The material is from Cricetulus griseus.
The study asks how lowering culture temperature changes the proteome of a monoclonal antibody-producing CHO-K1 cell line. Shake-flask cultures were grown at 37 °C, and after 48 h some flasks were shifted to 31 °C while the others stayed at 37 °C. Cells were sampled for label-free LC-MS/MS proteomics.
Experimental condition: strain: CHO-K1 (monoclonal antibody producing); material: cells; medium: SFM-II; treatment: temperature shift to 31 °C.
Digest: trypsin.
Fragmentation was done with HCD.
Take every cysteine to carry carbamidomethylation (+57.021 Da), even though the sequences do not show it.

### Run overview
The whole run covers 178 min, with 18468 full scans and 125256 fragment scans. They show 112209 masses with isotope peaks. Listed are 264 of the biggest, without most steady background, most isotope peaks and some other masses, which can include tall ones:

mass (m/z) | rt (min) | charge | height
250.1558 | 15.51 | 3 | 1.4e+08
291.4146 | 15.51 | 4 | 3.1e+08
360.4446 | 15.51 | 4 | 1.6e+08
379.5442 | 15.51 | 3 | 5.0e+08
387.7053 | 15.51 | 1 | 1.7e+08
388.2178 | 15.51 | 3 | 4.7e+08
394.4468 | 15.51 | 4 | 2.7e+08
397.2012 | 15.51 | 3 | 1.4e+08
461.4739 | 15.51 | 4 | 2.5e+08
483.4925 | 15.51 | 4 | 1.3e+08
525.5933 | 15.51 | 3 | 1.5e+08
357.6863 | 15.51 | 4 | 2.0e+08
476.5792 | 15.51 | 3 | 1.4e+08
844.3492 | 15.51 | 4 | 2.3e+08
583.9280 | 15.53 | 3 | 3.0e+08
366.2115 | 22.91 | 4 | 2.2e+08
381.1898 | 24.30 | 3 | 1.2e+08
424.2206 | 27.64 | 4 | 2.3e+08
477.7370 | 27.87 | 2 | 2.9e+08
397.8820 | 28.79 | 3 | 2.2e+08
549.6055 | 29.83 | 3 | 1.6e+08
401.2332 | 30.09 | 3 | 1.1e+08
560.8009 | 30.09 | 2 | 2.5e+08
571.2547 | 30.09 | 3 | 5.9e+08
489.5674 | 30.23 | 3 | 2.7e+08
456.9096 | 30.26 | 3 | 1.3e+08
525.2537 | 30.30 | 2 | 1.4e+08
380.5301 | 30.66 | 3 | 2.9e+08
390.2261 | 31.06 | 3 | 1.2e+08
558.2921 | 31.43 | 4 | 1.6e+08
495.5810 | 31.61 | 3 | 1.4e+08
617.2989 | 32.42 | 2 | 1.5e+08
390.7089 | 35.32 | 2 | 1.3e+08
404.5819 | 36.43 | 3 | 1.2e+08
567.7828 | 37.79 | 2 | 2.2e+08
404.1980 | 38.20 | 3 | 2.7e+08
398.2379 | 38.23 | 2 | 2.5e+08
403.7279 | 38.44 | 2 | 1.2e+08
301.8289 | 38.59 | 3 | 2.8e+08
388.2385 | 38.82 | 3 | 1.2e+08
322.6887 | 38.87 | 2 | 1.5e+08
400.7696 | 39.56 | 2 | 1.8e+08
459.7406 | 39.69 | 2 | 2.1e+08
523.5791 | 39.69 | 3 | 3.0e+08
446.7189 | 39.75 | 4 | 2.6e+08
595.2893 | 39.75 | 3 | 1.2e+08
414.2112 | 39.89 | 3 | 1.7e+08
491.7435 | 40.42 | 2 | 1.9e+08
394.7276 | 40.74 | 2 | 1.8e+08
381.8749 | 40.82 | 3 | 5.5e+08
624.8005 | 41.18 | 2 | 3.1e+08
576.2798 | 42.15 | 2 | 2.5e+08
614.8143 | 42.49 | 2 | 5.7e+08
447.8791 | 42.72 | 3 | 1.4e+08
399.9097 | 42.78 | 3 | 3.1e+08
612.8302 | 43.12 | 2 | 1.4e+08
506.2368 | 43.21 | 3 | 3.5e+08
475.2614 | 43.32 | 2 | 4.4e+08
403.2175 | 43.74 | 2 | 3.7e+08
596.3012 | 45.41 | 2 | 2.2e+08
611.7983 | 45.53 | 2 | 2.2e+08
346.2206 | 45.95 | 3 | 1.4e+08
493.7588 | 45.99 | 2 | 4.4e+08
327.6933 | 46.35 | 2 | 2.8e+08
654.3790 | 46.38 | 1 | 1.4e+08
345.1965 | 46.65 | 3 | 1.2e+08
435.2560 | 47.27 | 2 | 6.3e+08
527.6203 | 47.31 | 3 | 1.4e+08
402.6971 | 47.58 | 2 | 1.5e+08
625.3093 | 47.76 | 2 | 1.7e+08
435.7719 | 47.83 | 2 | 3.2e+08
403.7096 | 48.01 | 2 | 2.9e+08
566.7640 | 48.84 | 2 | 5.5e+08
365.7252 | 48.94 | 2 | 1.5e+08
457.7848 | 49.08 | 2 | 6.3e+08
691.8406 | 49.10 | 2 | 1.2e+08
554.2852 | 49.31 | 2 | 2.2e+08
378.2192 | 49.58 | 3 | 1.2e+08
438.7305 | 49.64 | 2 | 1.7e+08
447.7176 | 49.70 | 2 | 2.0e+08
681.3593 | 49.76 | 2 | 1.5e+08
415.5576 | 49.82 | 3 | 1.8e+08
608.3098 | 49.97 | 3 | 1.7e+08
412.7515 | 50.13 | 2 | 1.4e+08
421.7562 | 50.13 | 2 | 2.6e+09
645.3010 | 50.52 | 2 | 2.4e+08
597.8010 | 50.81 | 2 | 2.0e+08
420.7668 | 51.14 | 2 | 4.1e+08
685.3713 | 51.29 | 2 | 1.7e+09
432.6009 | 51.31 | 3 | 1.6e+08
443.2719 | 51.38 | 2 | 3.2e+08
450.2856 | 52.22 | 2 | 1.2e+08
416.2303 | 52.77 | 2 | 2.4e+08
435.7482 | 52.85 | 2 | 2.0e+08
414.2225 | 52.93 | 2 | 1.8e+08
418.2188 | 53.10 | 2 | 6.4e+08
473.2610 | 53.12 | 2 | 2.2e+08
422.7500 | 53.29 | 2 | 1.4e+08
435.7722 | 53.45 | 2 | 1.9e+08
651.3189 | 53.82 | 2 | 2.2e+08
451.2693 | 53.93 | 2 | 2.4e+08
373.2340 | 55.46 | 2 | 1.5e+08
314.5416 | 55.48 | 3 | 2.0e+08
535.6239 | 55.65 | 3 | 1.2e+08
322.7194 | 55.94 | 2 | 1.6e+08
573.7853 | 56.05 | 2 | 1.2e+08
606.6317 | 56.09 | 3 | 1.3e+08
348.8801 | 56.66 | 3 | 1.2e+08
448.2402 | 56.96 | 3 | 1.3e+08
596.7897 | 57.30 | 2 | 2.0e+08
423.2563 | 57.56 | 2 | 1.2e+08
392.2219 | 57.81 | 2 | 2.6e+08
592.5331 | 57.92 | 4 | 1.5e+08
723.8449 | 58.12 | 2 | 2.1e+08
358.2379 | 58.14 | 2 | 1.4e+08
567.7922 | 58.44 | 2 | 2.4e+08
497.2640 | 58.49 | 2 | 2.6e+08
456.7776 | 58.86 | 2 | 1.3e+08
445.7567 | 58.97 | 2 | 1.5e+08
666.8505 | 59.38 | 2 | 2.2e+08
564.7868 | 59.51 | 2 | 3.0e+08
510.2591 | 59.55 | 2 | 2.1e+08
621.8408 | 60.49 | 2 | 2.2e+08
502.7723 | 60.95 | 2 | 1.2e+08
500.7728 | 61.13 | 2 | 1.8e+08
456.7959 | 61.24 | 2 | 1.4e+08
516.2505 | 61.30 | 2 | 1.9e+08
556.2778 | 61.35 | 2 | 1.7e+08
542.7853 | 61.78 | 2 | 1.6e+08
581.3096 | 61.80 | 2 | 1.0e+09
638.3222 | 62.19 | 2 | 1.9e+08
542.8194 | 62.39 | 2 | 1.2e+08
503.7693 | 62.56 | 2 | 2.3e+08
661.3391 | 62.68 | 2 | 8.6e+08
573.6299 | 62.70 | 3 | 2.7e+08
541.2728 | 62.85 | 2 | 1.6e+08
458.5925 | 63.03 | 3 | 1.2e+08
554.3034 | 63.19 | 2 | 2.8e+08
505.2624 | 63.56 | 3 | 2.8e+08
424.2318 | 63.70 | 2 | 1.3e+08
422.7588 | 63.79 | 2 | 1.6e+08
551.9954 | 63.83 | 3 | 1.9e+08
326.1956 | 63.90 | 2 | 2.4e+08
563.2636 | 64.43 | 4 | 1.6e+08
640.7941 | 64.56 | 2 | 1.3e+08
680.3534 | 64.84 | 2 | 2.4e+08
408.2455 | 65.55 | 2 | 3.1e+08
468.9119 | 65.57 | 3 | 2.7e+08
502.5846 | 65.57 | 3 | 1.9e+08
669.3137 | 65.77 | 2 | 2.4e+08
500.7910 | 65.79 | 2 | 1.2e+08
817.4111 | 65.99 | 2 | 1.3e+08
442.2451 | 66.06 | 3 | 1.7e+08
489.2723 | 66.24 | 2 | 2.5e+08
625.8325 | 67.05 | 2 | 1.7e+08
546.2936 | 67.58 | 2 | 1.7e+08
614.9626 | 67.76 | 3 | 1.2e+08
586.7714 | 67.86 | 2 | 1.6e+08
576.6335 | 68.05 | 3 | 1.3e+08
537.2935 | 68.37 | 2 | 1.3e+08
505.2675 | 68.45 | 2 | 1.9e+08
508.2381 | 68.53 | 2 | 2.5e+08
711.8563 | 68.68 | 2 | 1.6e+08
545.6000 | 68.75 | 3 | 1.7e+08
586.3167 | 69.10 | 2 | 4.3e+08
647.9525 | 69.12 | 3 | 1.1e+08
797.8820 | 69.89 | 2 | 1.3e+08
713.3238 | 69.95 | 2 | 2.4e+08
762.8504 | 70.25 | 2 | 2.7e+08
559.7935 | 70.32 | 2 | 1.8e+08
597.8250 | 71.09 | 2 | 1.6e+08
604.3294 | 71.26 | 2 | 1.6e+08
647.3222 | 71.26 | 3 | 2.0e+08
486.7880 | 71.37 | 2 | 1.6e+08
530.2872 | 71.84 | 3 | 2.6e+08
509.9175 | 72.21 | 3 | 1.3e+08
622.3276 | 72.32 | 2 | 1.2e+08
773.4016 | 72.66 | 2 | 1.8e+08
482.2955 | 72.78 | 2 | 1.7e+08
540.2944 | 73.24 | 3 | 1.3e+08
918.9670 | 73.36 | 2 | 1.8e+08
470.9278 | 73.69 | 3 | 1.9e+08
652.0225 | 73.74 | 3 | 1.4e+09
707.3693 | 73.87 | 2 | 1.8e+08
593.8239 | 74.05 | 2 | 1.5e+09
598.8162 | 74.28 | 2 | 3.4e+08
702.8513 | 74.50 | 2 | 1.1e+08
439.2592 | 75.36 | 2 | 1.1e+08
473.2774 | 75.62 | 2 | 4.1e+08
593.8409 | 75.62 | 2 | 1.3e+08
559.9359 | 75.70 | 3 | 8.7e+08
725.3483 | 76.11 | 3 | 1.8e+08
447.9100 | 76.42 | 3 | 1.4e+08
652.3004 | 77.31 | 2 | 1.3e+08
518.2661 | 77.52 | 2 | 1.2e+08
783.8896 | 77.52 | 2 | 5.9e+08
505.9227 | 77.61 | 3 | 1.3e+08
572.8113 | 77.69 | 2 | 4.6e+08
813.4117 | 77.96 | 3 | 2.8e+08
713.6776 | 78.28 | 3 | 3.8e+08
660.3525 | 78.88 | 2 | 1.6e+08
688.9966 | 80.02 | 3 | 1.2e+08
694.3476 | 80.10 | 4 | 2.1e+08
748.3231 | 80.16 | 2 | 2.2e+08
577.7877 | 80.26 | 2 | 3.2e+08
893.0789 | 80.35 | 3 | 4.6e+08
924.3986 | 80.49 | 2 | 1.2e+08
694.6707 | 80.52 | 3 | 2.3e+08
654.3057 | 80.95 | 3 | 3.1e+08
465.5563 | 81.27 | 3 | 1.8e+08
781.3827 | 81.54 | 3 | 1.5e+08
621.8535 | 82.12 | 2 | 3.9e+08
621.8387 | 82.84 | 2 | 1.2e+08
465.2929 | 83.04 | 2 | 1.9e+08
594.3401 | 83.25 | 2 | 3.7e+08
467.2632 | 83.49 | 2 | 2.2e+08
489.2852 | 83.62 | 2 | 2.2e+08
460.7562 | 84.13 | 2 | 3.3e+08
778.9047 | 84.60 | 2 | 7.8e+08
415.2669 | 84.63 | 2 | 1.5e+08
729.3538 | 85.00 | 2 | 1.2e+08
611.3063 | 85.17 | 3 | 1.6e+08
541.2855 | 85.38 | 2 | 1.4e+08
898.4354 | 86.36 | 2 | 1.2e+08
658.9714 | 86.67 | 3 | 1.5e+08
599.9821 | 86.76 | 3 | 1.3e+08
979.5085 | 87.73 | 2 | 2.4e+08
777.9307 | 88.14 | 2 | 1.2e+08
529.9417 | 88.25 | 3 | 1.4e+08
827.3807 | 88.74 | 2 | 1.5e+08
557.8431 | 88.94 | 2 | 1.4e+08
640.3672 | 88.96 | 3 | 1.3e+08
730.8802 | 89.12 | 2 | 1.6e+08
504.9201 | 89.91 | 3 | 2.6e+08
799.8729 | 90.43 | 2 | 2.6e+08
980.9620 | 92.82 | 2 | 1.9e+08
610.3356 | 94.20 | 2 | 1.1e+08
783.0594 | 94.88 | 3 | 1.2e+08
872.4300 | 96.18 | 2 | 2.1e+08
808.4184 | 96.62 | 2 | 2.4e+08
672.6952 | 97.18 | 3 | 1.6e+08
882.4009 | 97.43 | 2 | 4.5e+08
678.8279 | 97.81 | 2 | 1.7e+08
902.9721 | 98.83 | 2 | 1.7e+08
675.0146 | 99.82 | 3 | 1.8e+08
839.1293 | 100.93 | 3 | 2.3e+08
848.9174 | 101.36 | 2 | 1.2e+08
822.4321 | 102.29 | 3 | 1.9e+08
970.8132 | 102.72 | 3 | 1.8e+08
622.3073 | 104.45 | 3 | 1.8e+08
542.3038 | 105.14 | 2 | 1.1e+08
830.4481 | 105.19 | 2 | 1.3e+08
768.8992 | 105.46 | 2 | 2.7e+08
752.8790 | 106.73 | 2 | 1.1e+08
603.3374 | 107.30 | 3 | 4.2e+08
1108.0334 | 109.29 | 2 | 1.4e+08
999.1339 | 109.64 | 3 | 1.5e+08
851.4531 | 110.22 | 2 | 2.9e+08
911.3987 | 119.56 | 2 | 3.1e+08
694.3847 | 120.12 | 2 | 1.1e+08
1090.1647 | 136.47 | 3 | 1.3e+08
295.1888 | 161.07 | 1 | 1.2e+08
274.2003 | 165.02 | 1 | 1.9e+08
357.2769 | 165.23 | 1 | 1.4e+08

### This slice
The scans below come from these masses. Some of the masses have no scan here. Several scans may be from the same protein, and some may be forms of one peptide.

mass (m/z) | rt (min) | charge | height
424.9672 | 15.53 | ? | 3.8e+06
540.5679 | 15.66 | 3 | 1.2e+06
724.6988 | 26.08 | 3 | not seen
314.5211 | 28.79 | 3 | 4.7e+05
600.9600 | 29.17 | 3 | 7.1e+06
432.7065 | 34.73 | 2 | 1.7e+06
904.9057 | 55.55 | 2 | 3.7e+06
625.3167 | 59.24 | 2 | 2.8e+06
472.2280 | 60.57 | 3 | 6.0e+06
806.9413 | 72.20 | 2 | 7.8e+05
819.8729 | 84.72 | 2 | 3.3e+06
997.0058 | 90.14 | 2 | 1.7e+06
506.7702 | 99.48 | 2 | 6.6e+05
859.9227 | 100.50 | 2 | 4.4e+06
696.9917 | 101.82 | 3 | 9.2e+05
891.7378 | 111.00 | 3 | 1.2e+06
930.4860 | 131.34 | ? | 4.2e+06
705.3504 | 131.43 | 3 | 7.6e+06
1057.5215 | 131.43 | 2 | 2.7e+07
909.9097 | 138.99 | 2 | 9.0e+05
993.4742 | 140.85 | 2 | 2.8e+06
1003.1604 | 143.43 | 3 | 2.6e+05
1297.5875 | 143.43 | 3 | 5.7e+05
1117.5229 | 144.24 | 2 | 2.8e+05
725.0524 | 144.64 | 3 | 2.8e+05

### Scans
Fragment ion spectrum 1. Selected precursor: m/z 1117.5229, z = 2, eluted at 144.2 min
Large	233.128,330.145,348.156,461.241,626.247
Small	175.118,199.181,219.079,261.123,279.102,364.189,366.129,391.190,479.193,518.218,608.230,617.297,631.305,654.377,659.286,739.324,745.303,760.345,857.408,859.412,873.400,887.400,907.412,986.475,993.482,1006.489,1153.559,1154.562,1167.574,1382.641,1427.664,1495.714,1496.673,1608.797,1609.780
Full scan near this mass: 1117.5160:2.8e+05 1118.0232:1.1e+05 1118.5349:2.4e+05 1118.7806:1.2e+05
Proposed peptide: VPEGAYLEFFIDNIPYSME (prob. 0.90)
What each peak is: 279.102 y2, 366.129 y3, 626.247 y5, 739.324 y6, 617.297 b6, 859.412 b8, 1006.489 b9, 1153.559 b10, 1495.714 b13, 1608.797 b14, 608.230 y5-H2O, 330.145 int(PYS-H2O), 348.156 int(PYS), 461.241 int(IPYS), 479.193 int(PYSM), 1154.562 b10 isotope

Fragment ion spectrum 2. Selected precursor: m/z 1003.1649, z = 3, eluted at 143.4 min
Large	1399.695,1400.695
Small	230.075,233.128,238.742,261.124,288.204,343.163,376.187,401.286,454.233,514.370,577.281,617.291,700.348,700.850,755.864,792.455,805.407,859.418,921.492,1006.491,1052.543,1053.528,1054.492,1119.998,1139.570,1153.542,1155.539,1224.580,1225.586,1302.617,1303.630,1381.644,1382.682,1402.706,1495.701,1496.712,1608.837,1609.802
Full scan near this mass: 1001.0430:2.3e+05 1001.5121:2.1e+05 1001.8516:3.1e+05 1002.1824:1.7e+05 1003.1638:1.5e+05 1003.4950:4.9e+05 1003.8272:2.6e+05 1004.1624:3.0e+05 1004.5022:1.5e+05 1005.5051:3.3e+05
Against scan 1, the neutral mass is about 773.44 Da heavier. The peaks in common include scan 1's b6, b8, b9, b10 and b13. Shifted by that mass: that scan's y2 to 1052.543 (y8 here), y3 to 1139.570 (y9 here), y5 to 1399.695 (y11 here).
Proposed peptide: VPEGAYLEFFIDNIPYSMEYDILIR (prob. 0.99)
What each peak is: 288.204 y2, 401.286 y3, 514.370 y4, 792.455 y6, 921.492 y7, 1052.543 y8, 1139.570 y9, 1302.617 y10, 1399.695 y11, 700.348 y11++, 454.233 b5, 617.291 b6, 859.418 b8, 1006.491 b9, 1153.542 b10, 1381.644 b12, 1495.701 b13, 1382.682 y11-NH3, 1608.837 y13-H2O, 1609.802 y13-NH3, 805.407 y13-NH3++, 230.075 int(DN), 233.128 int(PY-CO), 261.124 int(PY), 376.187 int(FID), 700.850 y11++ isotope, 1400.695 y11 isotope, 1496.712 b13 isotope

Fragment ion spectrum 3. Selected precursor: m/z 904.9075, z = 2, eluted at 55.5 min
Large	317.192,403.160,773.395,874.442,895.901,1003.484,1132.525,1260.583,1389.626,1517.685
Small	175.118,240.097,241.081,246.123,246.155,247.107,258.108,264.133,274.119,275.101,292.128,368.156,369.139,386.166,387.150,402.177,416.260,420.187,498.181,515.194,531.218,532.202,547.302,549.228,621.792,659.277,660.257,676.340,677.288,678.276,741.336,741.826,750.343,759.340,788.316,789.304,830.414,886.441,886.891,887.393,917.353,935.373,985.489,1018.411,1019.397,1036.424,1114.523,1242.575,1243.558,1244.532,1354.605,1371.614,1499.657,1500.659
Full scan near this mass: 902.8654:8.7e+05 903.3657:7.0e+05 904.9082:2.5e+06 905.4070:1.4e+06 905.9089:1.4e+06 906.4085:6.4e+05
Proposed peptide: QYQEQEETPEMVAAR (prob. 0.99)
What each peak is: 175.118 y1, 246.155 y2, 317.192 y3, 416.260 y4, 547.302 y5, 676.340 y6, 773.395 y7, 874.442 y8, 1003.484 y9, 1132.525 y10, 1260.583 y11, 1389.626 y12, 1517.685 y13, 759.340 y13++, 292.128 b2, 420.187 b3, 549.228 b4, 677.288 b5, 935.373 b7, 1036.424 b8, 1114.523 y10-H2O, 1242.575 y11-H2O, 1243.558 y11-NH3, 621.792 y11-H2O++, 1371.614 y12-H2O, 1500.659 y13-NH3, 750.343 y13-H2O++, 274.119 b2-H2O, 275.101 b2-NH3, 402.177 b3-H2O, 403.160 b3-NH3, 531.218 b4-H2O, 532.202 b4-NH3, 659.277 b5-H2O, 660.257 b5-NH3, 788.316 b6-H2O, 789.304 b6-NH3, 917.353 b7-H2O, 1018.411 b8-H2O, 1019.397 b8-NH3, 264.133 a2, 895.901 precursor-H2O++, 240.097 int(QE-H2O), 258.108 int(QE), 368.156 int(QEQ-H2O), 369.139 int(EQE-H2O), 386.166 int(QEQ), 387.150 int(EQE)

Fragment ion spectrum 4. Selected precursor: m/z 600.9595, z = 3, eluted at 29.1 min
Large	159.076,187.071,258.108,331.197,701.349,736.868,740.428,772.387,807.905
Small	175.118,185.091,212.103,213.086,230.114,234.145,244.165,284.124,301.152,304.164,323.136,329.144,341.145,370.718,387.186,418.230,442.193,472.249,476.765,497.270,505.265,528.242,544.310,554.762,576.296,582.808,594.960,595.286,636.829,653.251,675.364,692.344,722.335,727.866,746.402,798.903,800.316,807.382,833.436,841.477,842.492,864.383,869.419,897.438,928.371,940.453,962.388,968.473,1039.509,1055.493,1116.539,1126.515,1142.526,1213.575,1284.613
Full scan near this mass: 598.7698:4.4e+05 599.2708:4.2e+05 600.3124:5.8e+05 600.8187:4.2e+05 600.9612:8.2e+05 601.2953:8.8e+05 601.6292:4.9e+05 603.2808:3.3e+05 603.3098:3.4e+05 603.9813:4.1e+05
Proposed peptide: GEAAAERPGESAVASSPSK (prob. 0.99)
What each peak is: 234.145 y2, 331.197 y3, 418.230 y4, 505.265 y5, 576.296 y6, 675.364 y7, 746.402 y8, 833.436 y9, 1116.539 y12, 636.829 y13++, 701.349 y14++, 736.868 y15++, 772.387 y16++, 807.905 y17++, 187.071 b2, 258.108 b3, 329.144 b4, 528.242 b11++, 1126.515 b12, 692.344 y14-H2O++, 727.866 y15-H2O++, 798.903 y17-H2O++, 159.076 a2, 230.114 a3, 301.152 a4, 594.960 precursor-H2O+++, 595.286 precursor-NH3+++, 185.091 int(SP), 284.124 int(PGE), 387.186 int(ESAV), 442.193 int(PGESA)

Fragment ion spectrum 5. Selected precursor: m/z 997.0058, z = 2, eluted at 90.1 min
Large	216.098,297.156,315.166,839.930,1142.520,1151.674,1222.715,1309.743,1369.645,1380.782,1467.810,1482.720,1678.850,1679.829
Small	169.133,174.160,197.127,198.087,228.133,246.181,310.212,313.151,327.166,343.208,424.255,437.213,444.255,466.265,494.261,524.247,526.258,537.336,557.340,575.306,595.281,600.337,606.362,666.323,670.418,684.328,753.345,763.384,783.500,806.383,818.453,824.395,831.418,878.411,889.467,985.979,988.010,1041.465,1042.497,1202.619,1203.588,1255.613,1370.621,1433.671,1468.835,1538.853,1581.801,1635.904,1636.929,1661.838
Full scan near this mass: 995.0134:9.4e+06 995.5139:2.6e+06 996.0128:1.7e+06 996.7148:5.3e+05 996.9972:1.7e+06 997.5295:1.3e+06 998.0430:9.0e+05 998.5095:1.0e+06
Proposed peptide: QSVPVINITYDSTAEEVK (prob. 0.99)
What each peak is: 246.181 y2, 575.306 y5, 763.384 y7, 878.411 y8, 1041.465 y9, 1142.520 y10, 1255.613 y11, 1369.645 y12, 1482.720 y13, 1581.801 y14, 1678.850 y15, 839.930 y15++, 889.467 y16++, 216.098 b2, 315.166 b3, 1661.838 y15-NH3, 831.418 y15-NH3++, 198.087 b2-H2O, 297.156 b3-H2O, 494.261 b5-NH3, 606.362 b6-H2O, 988.010 precursor-H2O++, 169.133 int(VP-CO), 197.127 int(VP), 228.133 int(IN), 310.212 int(PVI), 424.255 int(PVIN), 537.336 int(PVINI)
Probably mixed in: AAASGPASASAPAAEILLTPAR [z=2] - 343.208 y3, 444.255 y4, 526.258 b7, 557.340 y5, 684.328 b9, 1151.674 y11, 1222.715 y12, 1309.743 y13, 1380.782 y14, 1467.810 y15, 1538.853 y16, 1635.904 y17

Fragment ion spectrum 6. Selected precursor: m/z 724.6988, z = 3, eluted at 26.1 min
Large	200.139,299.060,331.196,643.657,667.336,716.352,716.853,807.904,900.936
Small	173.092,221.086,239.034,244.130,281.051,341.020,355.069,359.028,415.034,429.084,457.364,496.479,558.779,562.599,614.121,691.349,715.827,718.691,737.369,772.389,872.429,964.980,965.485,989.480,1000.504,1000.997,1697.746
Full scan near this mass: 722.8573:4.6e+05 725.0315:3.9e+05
Compared with scan 4, this peptide measures about 371.22 Da heavier. Recurring here: that scan's y3, y16++ and y17++.
Proposed peptide: TAAKGEAAAERPGESAVASSPSK (prob. 0.90)
What each peak is: 331.196 y3, 558.779 y12++, 772.389 y16++, 807.904 y17++, 872.429 y18++, 900.936 y19++, 964.980 y20++, 643.657 y20+++, 1000.504 y21++, 667.336 y21+++, 173.092 b2, 244.130 b3, 718.691 precursor-H2O+++, 200.139 int(AK), 965.485 y20++ isotope, 1000.997 y21++ isotope

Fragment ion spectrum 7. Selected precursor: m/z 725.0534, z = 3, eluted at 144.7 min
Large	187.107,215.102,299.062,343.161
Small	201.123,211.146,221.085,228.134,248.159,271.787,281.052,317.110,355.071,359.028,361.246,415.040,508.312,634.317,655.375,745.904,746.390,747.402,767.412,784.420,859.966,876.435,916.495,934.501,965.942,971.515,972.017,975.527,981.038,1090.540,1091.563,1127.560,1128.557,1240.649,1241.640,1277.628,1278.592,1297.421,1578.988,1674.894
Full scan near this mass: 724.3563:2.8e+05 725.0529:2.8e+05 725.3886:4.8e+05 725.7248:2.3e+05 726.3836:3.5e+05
Proposed peptide: DVQILNHILDDIEFFITK (prob. 0.99)
What each peak is: 248.159 y2, 361.246 y3, 508.312 y4, 655.375 y5, 784.420 y6, 1127.560 y9, 1240.649 y10, 745.904 y12++, 215.102 b2, 343.161 b3, 767.412 y6-NH3, 971.515 y16-NH3++, 916.495 b8-NH3, 187.107 a2, 228.134 int(VQ), 972.017 y16-NH3++ isotope, 1128.557 y9 isotope

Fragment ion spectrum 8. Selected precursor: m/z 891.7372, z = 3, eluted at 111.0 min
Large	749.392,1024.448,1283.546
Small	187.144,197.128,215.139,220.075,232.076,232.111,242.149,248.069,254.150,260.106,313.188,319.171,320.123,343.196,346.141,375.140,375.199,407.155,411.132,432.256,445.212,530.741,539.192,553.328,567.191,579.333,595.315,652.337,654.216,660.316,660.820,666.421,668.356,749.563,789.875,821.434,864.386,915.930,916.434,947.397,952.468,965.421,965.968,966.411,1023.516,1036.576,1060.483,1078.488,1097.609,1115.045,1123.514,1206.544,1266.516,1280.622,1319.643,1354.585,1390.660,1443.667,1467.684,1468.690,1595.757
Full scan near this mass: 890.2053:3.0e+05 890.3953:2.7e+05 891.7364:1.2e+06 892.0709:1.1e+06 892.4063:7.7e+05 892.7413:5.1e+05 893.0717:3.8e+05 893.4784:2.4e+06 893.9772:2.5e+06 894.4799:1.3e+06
Proposed peptide: SCYQDPITLQLACVCDPGYIGSR (prob. 0.99)
What each peak is: 319.171 y3, 432.256 y4, 595.315 y5, 652.337 y6, 749.392 y7, 375.199 y7++, 1024.448 y9, 1123.514 y10, 1283.546 y11, 1354.585 y12, 1467.684 y13, 248.069 b2, 411.132 b3, 539.192 b4, 654.216 b5, 1078.488 b9, 1206.544 b10, 1319.643 b11, 1390.660 b12, 1266.516 y11-NH3, 947.397 b8-H2O, 1060.483 b9-H2O, 220.075 a2, 187.144 int(IT-CO), 197.128 int(IT-H2O), 215.139 int(IT), 232.076 int(AC), 232.111 int(CV-CO), 242.149 int(LQ), 260.106 int(CV), 313.188 int(QLA), 343.196 int(TLQ), 407.155 int(YQD), 666.421 int(PITLQL), 1468.690 y13 isotope

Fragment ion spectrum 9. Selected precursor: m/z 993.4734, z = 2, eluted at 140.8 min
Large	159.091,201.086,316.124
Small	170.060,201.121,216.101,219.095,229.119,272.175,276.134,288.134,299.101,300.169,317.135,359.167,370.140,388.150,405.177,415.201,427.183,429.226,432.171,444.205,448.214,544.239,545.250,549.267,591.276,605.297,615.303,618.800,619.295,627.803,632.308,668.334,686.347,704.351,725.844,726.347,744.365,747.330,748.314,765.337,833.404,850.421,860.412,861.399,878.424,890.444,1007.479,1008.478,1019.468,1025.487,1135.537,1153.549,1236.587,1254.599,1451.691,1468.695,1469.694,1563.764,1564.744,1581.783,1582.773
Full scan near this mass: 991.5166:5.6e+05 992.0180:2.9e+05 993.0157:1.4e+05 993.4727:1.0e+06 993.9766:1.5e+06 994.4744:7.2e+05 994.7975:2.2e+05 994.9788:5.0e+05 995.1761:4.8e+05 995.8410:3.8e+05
Proposed peptide: YGINTTDIFQTVDLWEA (prob. 0.99)
What each peak is: 219.095 y2, 405.177 y3, 833.404 y7, 448.214 b4, 549.267 b5, 765.337 b7, 878.424 b8, 1025.487 b9, 1153.549 b10, 1254.599 b11, 1468.695 b13, 1581.783 b14, 201.086 y2-H2O, 632.308 b6-H2O, 747.330 b7-H2O, 748.314 b7-NH3, 860.412 b8-H2O, 861.399 b8-NH3, 1007.479 b9-H2O, 1008.478 b9-NH3, 1135.537 b10-H2O, 1236.587 b11-H2O, 1563.764 b14-H2O, 1564.744 b14-NH3, 201.121 int(TV), 229.119 int(DI), 272.175 int(LW-CO), 276.134 int(FQ), 300.169 int(LW), 415.201 int(DLW), 432.171 int(NTTD), 444.205 int(QTVD), 544.239 int(DLWE), 159.091 imm. W, 1469.694 b13 isotope, 1582.773 b14 isotope

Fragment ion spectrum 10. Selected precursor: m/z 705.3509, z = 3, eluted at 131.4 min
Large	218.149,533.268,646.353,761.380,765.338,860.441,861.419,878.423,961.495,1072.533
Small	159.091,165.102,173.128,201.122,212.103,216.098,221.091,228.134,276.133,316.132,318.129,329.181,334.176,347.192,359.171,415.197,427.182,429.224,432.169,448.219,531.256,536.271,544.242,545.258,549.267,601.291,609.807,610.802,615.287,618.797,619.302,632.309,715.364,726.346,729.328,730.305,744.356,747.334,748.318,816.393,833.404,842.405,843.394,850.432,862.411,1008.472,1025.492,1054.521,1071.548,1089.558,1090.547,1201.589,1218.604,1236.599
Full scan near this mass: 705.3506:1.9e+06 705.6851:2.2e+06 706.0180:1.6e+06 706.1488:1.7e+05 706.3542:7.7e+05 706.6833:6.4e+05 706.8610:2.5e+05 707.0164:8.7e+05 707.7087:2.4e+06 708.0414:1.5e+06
Compared with scan 9, the neutral mass is about 128.10 Da heavier. The peaks in common include scan 9's b4, b5, b7, b8 and b9. Shifted by that mass: scan 9's y2 to 347.192 (y3 here), y3 to 533.268 (y4 here), y7 to 961.495 (y8 here).
Proposed peptide: YGINTTDIFQTVDLWEAK (prob. 0.99)
What each peak is: 218.149 y2, 347.192 y3, 533.268 y4, 646.353 y5, 761.380 y6, 860.441 y7, 961.495 y8, 1089.558 y9, 221.091 b2, 334.176 b3, 448.219 b4, 549.267 b5, 765.338 b7, 878.423 b8, 1025.492 b9, 201.122 y2-NH3, 329.181 y3-H2O, 744.356 y6-NH3, 1071.548 y9-H2O, 1072.533 y9-NH3, 536.271 y9-H2O++, 1218.604 y10-H2O, 609.807 y10-H2O++, 531.256 b5-H2O, 632.309 b6-H2O, 747.334 b7-H2O, 748.318 b7-NH3, 1008.472 b9-NH3, 850.432 a8, 216.098 int(NT), 228.134 int(IN), 276.133 int(FQ), 318.129 int(TTD), 415.197 int(DLW), 432.169 int(NTTD), 544.242 int(DLWE), 159.091 imm. W

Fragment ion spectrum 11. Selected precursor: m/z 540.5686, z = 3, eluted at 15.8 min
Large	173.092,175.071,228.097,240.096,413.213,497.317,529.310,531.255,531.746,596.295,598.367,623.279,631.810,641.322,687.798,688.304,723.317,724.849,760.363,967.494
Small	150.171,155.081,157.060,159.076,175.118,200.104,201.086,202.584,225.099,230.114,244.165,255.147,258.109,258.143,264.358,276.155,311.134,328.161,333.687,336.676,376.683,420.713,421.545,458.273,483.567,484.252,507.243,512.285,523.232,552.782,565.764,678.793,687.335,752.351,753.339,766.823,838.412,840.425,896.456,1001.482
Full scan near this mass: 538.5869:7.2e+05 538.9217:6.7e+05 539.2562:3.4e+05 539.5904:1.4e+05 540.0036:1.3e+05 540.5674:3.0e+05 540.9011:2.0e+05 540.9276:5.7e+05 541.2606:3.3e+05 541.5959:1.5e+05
Proposed peptide: SSAEDEDCQTPRPK (prob. 0.99)
What each peak is: 244.165 y2, 497.317 y4, 598.367 y5, 1001.482 y8, 565.764 y9++, 623.279 y10++, 687.798 y11++, 723.317 y12++, 175.071 b2, 678.793 y11-H2O++, 157.060 b2-H2O, 228.097 b3-H2O, 688.304 y11++ isotope

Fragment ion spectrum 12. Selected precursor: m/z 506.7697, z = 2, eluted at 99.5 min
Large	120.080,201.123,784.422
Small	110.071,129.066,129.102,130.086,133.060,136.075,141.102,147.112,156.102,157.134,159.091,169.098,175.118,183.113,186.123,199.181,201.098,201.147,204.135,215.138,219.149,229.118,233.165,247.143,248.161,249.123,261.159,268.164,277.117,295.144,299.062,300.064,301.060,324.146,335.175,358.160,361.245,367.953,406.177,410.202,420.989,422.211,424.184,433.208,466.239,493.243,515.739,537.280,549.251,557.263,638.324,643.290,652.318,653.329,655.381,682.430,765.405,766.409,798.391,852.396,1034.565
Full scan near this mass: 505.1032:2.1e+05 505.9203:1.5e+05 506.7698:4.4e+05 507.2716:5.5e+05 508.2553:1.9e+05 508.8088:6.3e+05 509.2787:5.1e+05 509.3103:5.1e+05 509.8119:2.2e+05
Relative to scan 7, this peptide measures about 1160.61 Da lighter. Shared peaks include scan 7's y2, y3, y5 and y6.
Proposed peptide: DIEFFITK (prob. 0.95)
What each peak is: 147.112 y1, 248.161 y2, 361.245 y3, 655.381 y5, 784.422 y6, 229.118 b2, 358.160 b3, 129.102 y1-H2O, 130.086 y1-NH3, 766.409 y6-H2O, 201.123 a2, 215.138 int(IT), 233.165 int(FI-CO), 249.123 int(EF-CO), 261.159 int(FI), 277.117 int(EF), 295.144 int(FF), 406.177 int(EFF-H2O), 424.184 int(EFF), 120.080 imm. F

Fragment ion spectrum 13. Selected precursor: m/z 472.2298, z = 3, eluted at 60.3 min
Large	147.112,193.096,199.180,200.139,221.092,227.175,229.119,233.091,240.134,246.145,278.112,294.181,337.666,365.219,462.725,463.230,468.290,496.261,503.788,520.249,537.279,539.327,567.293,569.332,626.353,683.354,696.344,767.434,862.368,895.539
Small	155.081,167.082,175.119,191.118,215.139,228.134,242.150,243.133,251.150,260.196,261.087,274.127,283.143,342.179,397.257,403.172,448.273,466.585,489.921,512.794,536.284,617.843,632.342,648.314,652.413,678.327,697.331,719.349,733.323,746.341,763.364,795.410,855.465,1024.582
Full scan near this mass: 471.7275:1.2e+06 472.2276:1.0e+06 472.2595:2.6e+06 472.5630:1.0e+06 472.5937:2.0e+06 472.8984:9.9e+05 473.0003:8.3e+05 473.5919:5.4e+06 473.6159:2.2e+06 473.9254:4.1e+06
Proposed peptide: GPHLDQAEAMAFK (prob. 0.99)
What each peak is: 147.112 y1, 294.181 y2, 365.219 y3, 496.261 y4, 567.293 y5, 696.344 y6, 155.081 b2, 520.249 b5, 648.314 b6, 719.349 b7, 678.327 y6-H2O, 274.127 b3-H2O, 463.230 int(PHLD)

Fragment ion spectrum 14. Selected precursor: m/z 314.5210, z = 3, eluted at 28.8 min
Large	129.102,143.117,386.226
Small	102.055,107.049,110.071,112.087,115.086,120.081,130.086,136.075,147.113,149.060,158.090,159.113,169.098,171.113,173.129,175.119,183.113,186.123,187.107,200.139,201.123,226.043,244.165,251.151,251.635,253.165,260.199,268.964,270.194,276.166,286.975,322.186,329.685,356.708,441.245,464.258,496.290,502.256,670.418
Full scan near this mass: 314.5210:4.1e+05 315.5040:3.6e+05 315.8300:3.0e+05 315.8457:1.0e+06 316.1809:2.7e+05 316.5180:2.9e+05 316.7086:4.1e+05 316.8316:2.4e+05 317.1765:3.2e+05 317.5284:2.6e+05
Proposed peptide: GLLRPETR (prob. 0.99)
What each peak is: 175.119 y1, 276.166 y2, 251.635 y4++, 329.685 y5++, 386.226 y6++, 171.113 b2, 158.090 y1-NH3, 143.117 a2, 270.194 int(LR), 496.290 int(LRPE), 102.055 imm. E, 112.087 imm. R-NH3

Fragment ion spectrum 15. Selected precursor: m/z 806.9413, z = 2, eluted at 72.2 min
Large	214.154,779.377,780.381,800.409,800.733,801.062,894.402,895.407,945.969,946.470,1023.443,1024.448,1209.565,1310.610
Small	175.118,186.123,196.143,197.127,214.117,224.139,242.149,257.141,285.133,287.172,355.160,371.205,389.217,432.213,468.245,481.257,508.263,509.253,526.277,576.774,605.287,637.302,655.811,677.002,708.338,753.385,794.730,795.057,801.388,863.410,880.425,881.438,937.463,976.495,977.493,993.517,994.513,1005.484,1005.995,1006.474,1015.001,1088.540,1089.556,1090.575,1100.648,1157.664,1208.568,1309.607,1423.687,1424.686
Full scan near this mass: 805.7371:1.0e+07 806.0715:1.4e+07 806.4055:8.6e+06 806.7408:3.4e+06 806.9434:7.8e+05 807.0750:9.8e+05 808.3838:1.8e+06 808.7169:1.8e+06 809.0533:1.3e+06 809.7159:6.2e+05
Proposed peptide: VNNQGPQFVNGVIVK (prob. 0.60) or none of these (prob. 0.40)
What each peak is: 1100.648 y10, 1157.664 y11, 214.117 b2, 186.123 a2
Probably mixed in: QLFHPEQLITGKEDAANNYAR [z=3] - 175.118 y1, 242.149 b2, 389.217 b3, 526.277 b4, 637.302 y5, 708.338 y6, 779.377 y7, 880.425 b7, 894.402 y8, 993.517 b8, 1023.443 y9, 1208.568 y11, 1309.607 y12

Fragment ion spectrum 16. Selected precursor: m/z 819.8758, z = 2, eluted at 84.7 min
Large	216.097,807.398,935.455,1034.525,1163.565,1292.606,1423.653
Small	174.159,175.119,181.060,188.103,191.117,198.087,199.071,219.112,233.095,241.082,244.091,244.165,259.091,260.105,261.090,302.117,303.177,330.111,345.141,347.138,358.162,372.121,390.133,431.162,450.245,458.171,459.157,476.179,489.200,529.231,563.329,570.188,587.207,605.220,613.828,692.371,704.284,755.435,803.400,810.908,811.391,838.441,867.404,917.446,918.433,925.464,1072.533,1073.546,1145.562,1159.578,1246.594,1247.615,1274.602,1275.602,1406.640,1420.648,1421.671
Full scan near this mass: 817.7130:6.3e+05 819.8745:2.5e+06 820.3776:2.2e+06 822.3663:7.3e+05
Proposed peptide: SQMEEVQDELFQR (prob. 0.99)
What each peak is: 175.119 y1, 303.177 y2, 450.245 y3, 563.329 y4, 692.371 y5, 807.398 y6, 935.455 y7, 1034.525 y8, 1163.565 y9, 1292.606 y10, 1423.653 y11, 216.097 b2, 347.138 b3, 476.179 b4, 605.220 b5, 704.284 b6, 917.446 y7-H2O, 918.433 y7-NH3, 1145.562 y9-H2O, 1274.602 y10-H2O, 198.087 b2-H2O, 199.071 b2-NH3, 330.111 b3-NH3, 458.171 b4-H2O, 459.157 b4-NH3, 587.207 b5-H2O, 188.103 a2, 233.095 int(ME-CO), 241.082 int(EE-H2O), 244.091 int(QD), 259.091 int(EE), 260.105 int(QM), 261.090 int(ME), 358.162 int(EEV), 372.121 int(MEE-H2O), 390.133 int(MEE), 489.200 int(MEEV), 1275.602 y10-H2O isotope

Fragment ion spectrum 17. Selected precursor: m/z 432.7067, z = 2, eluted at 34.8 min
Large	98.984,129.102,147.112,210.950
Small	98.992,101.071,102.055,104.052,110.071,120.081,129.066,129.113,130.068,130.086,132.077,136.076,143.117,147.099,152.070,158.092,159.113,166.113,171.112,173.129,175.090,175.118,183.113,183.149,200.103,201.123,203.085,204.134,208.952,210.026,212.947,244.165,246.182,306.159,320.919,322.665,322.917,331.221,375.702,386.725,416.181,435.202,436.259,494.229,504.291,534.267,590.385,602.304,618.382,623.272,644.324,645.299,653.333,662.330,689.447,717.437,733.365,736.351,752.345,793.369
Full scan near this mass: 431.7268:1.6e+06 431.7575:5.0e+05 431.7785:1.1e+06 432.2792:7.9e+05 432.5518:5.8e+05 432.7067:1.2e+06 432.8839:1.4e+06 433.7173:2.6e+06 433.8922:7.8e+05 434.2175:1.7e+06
Proposed peptide: MAQVEMR (prob. 0.99)
What each peak is: 175.118 y1, 306.159 y2, 435.202 y3, 534.267 y4, 662.330 y5, 733.365 y6, 203.085 b2, 158.092 y1-NH3, 644.324 y5-H2O, 645.299 y5-NH3, 322.665 y5-H2O++, 175.090 a2, 101.071 imm. Q, 102.055 imm. E, 104.052 imm. M, 129.113 imm. R

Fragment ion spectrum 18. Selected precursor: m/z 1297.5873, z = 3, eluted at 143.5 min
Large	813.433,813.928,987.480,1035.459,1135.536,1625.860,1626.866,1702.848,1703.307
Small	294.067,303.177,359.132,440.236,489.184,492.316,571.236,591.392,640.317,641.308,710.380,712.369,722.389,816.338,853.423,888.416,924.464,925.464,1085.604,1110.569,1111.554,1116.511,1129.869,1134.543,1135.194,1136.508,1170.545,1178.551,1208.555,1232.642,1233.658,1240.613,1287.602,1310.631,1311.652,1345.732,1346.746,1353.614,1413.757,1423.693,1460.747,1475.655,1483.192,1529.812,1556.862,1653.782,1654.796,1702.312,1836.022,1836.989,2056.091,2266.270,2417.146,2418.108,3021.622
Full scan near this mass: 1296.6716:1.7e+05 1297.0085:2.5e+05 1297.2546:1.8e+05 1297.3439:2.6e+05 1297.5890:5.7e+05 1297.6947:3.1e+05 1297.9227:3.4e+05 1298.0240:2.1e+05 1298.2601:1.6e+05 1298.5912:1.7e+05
Proposed peptide: N(deam)GWEPPMLNFMGVPTEQDMYQLAESVANVAEHQR isolated at M+1 (prob. 0.65) or NGWEPPMLN(deam)FMGVPTEQDMYQLAESVANVAEHQR isolated at M+1 (prob. 0.20)
What each peak is (top candidate): 303.177 y2, 440.236 y3, 640.317 y5, 853.423 y7, 924.464 y8, 1110.569 y10, 1310.631 y12, 712.369 y13++, 1208.555 y21++, 359.132 b3, 925.464 y8 isotope

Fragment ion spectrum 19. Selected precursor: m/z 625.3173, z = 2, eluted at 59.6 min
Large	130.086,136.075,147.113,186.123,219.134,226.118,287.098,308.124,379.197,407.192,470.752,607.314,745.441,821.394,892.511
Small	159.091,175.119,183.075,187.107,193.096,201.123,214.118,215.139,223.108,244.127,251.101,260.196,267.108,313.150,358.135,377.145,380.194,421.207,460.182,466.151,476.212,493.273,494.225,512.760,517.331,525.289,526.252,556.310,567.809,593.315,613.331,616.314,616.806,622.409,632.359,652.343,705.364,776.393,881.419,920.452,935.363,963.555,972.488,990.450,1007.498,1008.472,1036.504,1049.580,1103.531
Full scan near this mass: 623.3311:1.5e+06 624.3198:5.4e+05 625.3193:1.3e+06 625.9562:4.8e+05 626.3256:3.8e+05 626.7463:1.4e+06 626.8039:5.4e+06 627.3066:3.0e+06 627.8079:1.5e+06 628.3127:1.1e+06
Proposed peptide: DGNAFLDKELK (prob. 0.90)
What each peak is: 147.113 y1, 260.196 y2, 517.331 y4, 632.359 y5, 745.441 y6, 892.511 y7, 963.555 y8, 567.809 y10++, 287.098 b3, 358.135 b4, 990.450 b9, 1103.531 b10, 130.086 y1-NH3, 616.314 precursor-H2O++, 616.806 precursor-NH3++

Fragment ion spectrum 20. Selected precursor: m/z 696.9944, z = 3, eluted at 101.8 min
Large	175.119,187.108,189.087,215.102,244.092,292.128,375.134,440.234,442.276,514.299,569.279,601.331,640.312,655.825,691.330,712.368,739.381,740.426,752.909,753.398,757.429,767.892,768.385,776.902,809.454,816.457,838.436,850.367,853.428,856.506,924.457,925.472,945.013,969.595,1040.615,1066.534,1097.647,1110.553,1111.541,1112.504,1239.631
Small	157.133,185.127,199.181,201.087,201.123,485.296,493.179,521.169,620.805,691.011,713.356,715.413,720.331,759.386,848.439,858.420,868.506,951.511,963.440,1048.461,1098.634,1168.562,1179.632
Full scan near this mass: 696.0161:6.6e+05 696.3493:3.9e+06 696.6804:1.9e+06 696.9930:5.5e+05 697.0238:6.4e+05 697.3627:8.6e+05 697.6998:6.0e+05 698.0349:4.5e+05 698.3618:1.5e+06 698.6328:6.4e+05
Proposed peptide: QDMYQLAESVANVAEHQR (prob. 0.99)
What each peak is: 175.119 y1, 440.234 y3, 569.279 y4, 640.312 y5, 739.381 y6, 853.428 y7, 924.457 y8, 1110.553 y10, 655.825 y12++, 712.368 y13++, 244.092 b2, 375.134 b3, 850.367 b7, 767.892 y14-NH3++, 521.169 b4-NH3, 691.330 precursor-NH3+++

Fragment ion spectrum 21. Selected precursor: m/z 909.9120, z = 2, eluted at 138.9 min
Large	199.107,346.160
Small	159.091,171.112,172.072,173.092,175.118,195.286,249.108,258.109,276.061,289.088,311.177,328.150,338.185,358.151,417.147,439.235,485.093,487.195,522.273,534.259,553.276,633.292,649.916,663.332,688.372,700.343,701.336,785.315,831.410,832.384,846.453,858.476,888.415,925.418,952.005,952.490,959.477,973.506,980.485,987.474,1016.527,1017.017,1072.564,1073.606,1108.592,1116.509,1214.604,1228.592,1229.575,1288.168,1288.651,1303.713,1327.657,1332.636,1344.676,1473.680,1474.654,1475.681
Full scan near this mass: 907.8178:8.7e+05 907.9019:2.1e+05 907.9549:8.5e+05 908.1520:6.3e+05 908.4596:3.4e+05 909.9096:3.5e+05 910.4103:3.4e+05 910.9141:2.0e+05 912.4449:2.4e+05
Proposed peptide: NGWEPPMLNFMGVPTE (prob. 0.90)
What each peak is: 249.108 y2, 346.160 y3, 633.292 y6, 1332.636 y12, 172.072 b2, 358.151 b3, 487.195 b4, 925.418 b8, 1473.680 b13, 328.150 y3-H2O, 439.235 int(PPML), 159.091 imm. W

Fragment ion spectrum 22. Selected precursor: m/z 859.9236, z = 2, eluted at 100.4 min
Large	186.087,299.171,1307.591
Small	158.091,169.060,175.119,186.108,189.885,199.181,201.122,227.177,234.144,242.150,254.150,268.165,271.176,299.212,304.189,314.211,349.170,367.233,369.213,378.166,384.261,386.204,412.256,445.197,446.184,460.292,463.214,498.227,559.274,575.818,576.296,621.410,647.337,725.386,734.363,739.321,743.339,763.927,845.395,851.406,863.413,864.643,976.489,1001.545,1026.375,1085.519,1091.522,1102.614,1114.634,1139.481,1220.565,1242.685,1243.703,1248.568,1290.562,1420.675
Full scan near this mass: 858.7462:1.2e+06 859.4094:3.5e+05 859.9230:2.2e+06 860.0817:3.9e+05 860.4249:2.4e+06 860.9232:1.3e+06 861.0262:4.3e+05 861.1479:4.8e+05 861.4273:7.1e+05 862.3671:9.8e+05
Proposed peptide: ANLISEDIESAINDSK (prob. 0.99)
What each peak is: 234.144 y2, 349.170 y3, 463.214 y4, 576.296 y5, 647.337 y6, 734.363 y7, 863.413 y8, 976.489 y9, 1091.522 y10, 1220.565 y11, 1307.591 y12, 1420.675 y13, 186.087 b2, 299.171 b3, 412.256 b4, 446.184 y4-NH3, 559.274 y5-NH3, 845.395 y8-H2O, 1290.562 y12-NH3, 169.060 b2-NH3, 158.091 a2, 271.176 a3, 384.261 a4, 851.406 precursor-NH3++, 199.181 int(LI-CO), 201.122 int(IS), 227.177 int(LI), 386.204 int(SAIN)

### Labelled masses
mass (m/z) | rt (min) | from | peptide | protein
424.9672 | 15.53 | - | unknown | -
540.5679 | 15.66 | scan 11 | SSAEDEDCQTPRPK | Larp7
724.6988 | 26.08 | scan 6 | TAAKGEAAAERPGESAVASSPSK | Marcks
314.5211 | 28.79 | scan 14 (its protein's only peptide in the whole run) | GLLRPETR | TBC1 domain family member 20 (G3I8Z3) (rests on one peptide)
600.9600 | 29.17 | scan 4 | GEAAAERPGESAVASSPSK | Marcks
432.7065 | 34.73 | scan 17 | MAQVEMR | Laminin subunit beta-1 (A0A061I094)
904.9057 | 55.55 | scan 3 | QYQEQEETPEMVAAR | Epidermal growth factor receptor kinase substrate 8 (A0A061I028)
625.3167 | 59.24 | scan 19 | DGNAFLDKELK | Integrator complex subunit 9 (A0A8C2QPJ0)
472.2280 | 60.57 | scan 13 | GPHLDQAEAMAFK | Epidermal growth factor receptor kinase substrate 8 (A0A061I028)
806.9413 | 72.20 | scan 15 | VNNQGPQFVNGVIVK (uncertain) | Larp7, if the peptide is right
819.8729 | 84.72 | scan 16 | SQMEEVQDELFQR | Epidermal growth factor receptor kinase substrate 8 (A0A061I028)
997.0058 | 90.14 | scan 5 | QSVPVINITYDSTAEEVK | Epidermal growth factor receptor kinase substrate 8 (A0A061I028)
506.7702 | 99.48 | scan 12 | DIEFFITK | Epidermal growth factor receptor kinase substrate 8 (A0A061I028)
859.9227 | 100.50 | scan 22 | ANLISEDIESAINDSK | Epidermal growth factor receptor kinase substrate 8 (A0A061I028)
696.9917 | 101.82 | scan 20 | QDMYQLAESVANVAEHQR | Epidermal growth factor receptor kinase substrate 8 (A0A061I028)
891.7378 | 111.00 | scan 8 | SCYQDPITLQLACVCDPGYIGSR | Laminin subunit beta-1 (A0A061I094)
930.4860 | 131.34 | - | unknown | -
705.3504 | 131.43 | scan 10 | YGINTTDIFQTVDLWEAK | Tagln2
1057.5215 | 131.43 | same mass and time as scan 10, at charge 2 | YGINTTDIFQTVDLWEAK | Tagln2
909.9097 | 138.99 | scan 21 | NGWEPPMLNFMGVPTE | Epidermal growth factor receptor kinase substrate 8 (A0A061I028)
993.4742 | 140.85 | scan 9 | YGINTTDIFQTVDLWEA | Tagln2
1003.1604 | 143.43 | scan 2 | VPEGAYLEFFIDNIPYSMEYDILIR | Laminin subunit beta-1 (A0A061I094)
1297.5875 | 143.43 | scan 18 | N(deam)GWEPPMLNFMGVPTEQDMYQLAESVANVAEHQR isolated at M+1 (uncertain) | Epidermal growth factor receptor kinase substrate 8 (A0A061I028)
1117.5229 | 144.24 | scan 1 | VPEGAYLEFFIDNIPYSME | Laminin subunit beta-1 (A0A061I094)
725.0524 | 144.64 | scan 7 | DVQILNHILDDIEFFITK | Epidermal growth factor receptor kinase substrate 8 (A0A061I028)

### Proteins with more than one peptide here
- Scans 1, 2, 8 and 17: 4 peptides of Laminin subunit beta-1 (H671_5g13632, A0A061I094). These scans cover residues 665-689, 1006-1028 and 1338-1344 of its 1860 residues.
- Scans 3, 5, 7, 12, 13, 16, 18, 20, 21 and 22: 10 peptides of Epidermal growth factor receptor kinase substrate 8 (H671_8g19417, A0A061I028). These scans cover residues 175-190, 253-267, 271-288, 437-470, 503-515, 686-698 and 715-732 of its 823 residues.
- Scans 4 and 6: 2 peptides of Myristoylated alanine-rich C-kinase substrate (Marcks, A0A3L7I4Q7). These scans cover residues 8-30 of its 320 residues.
- Scans 9 and 10: 2 peptides of Transgelin (Tagln2, G3H7Z2). These scans cover residues 103-120 of its 199 residues.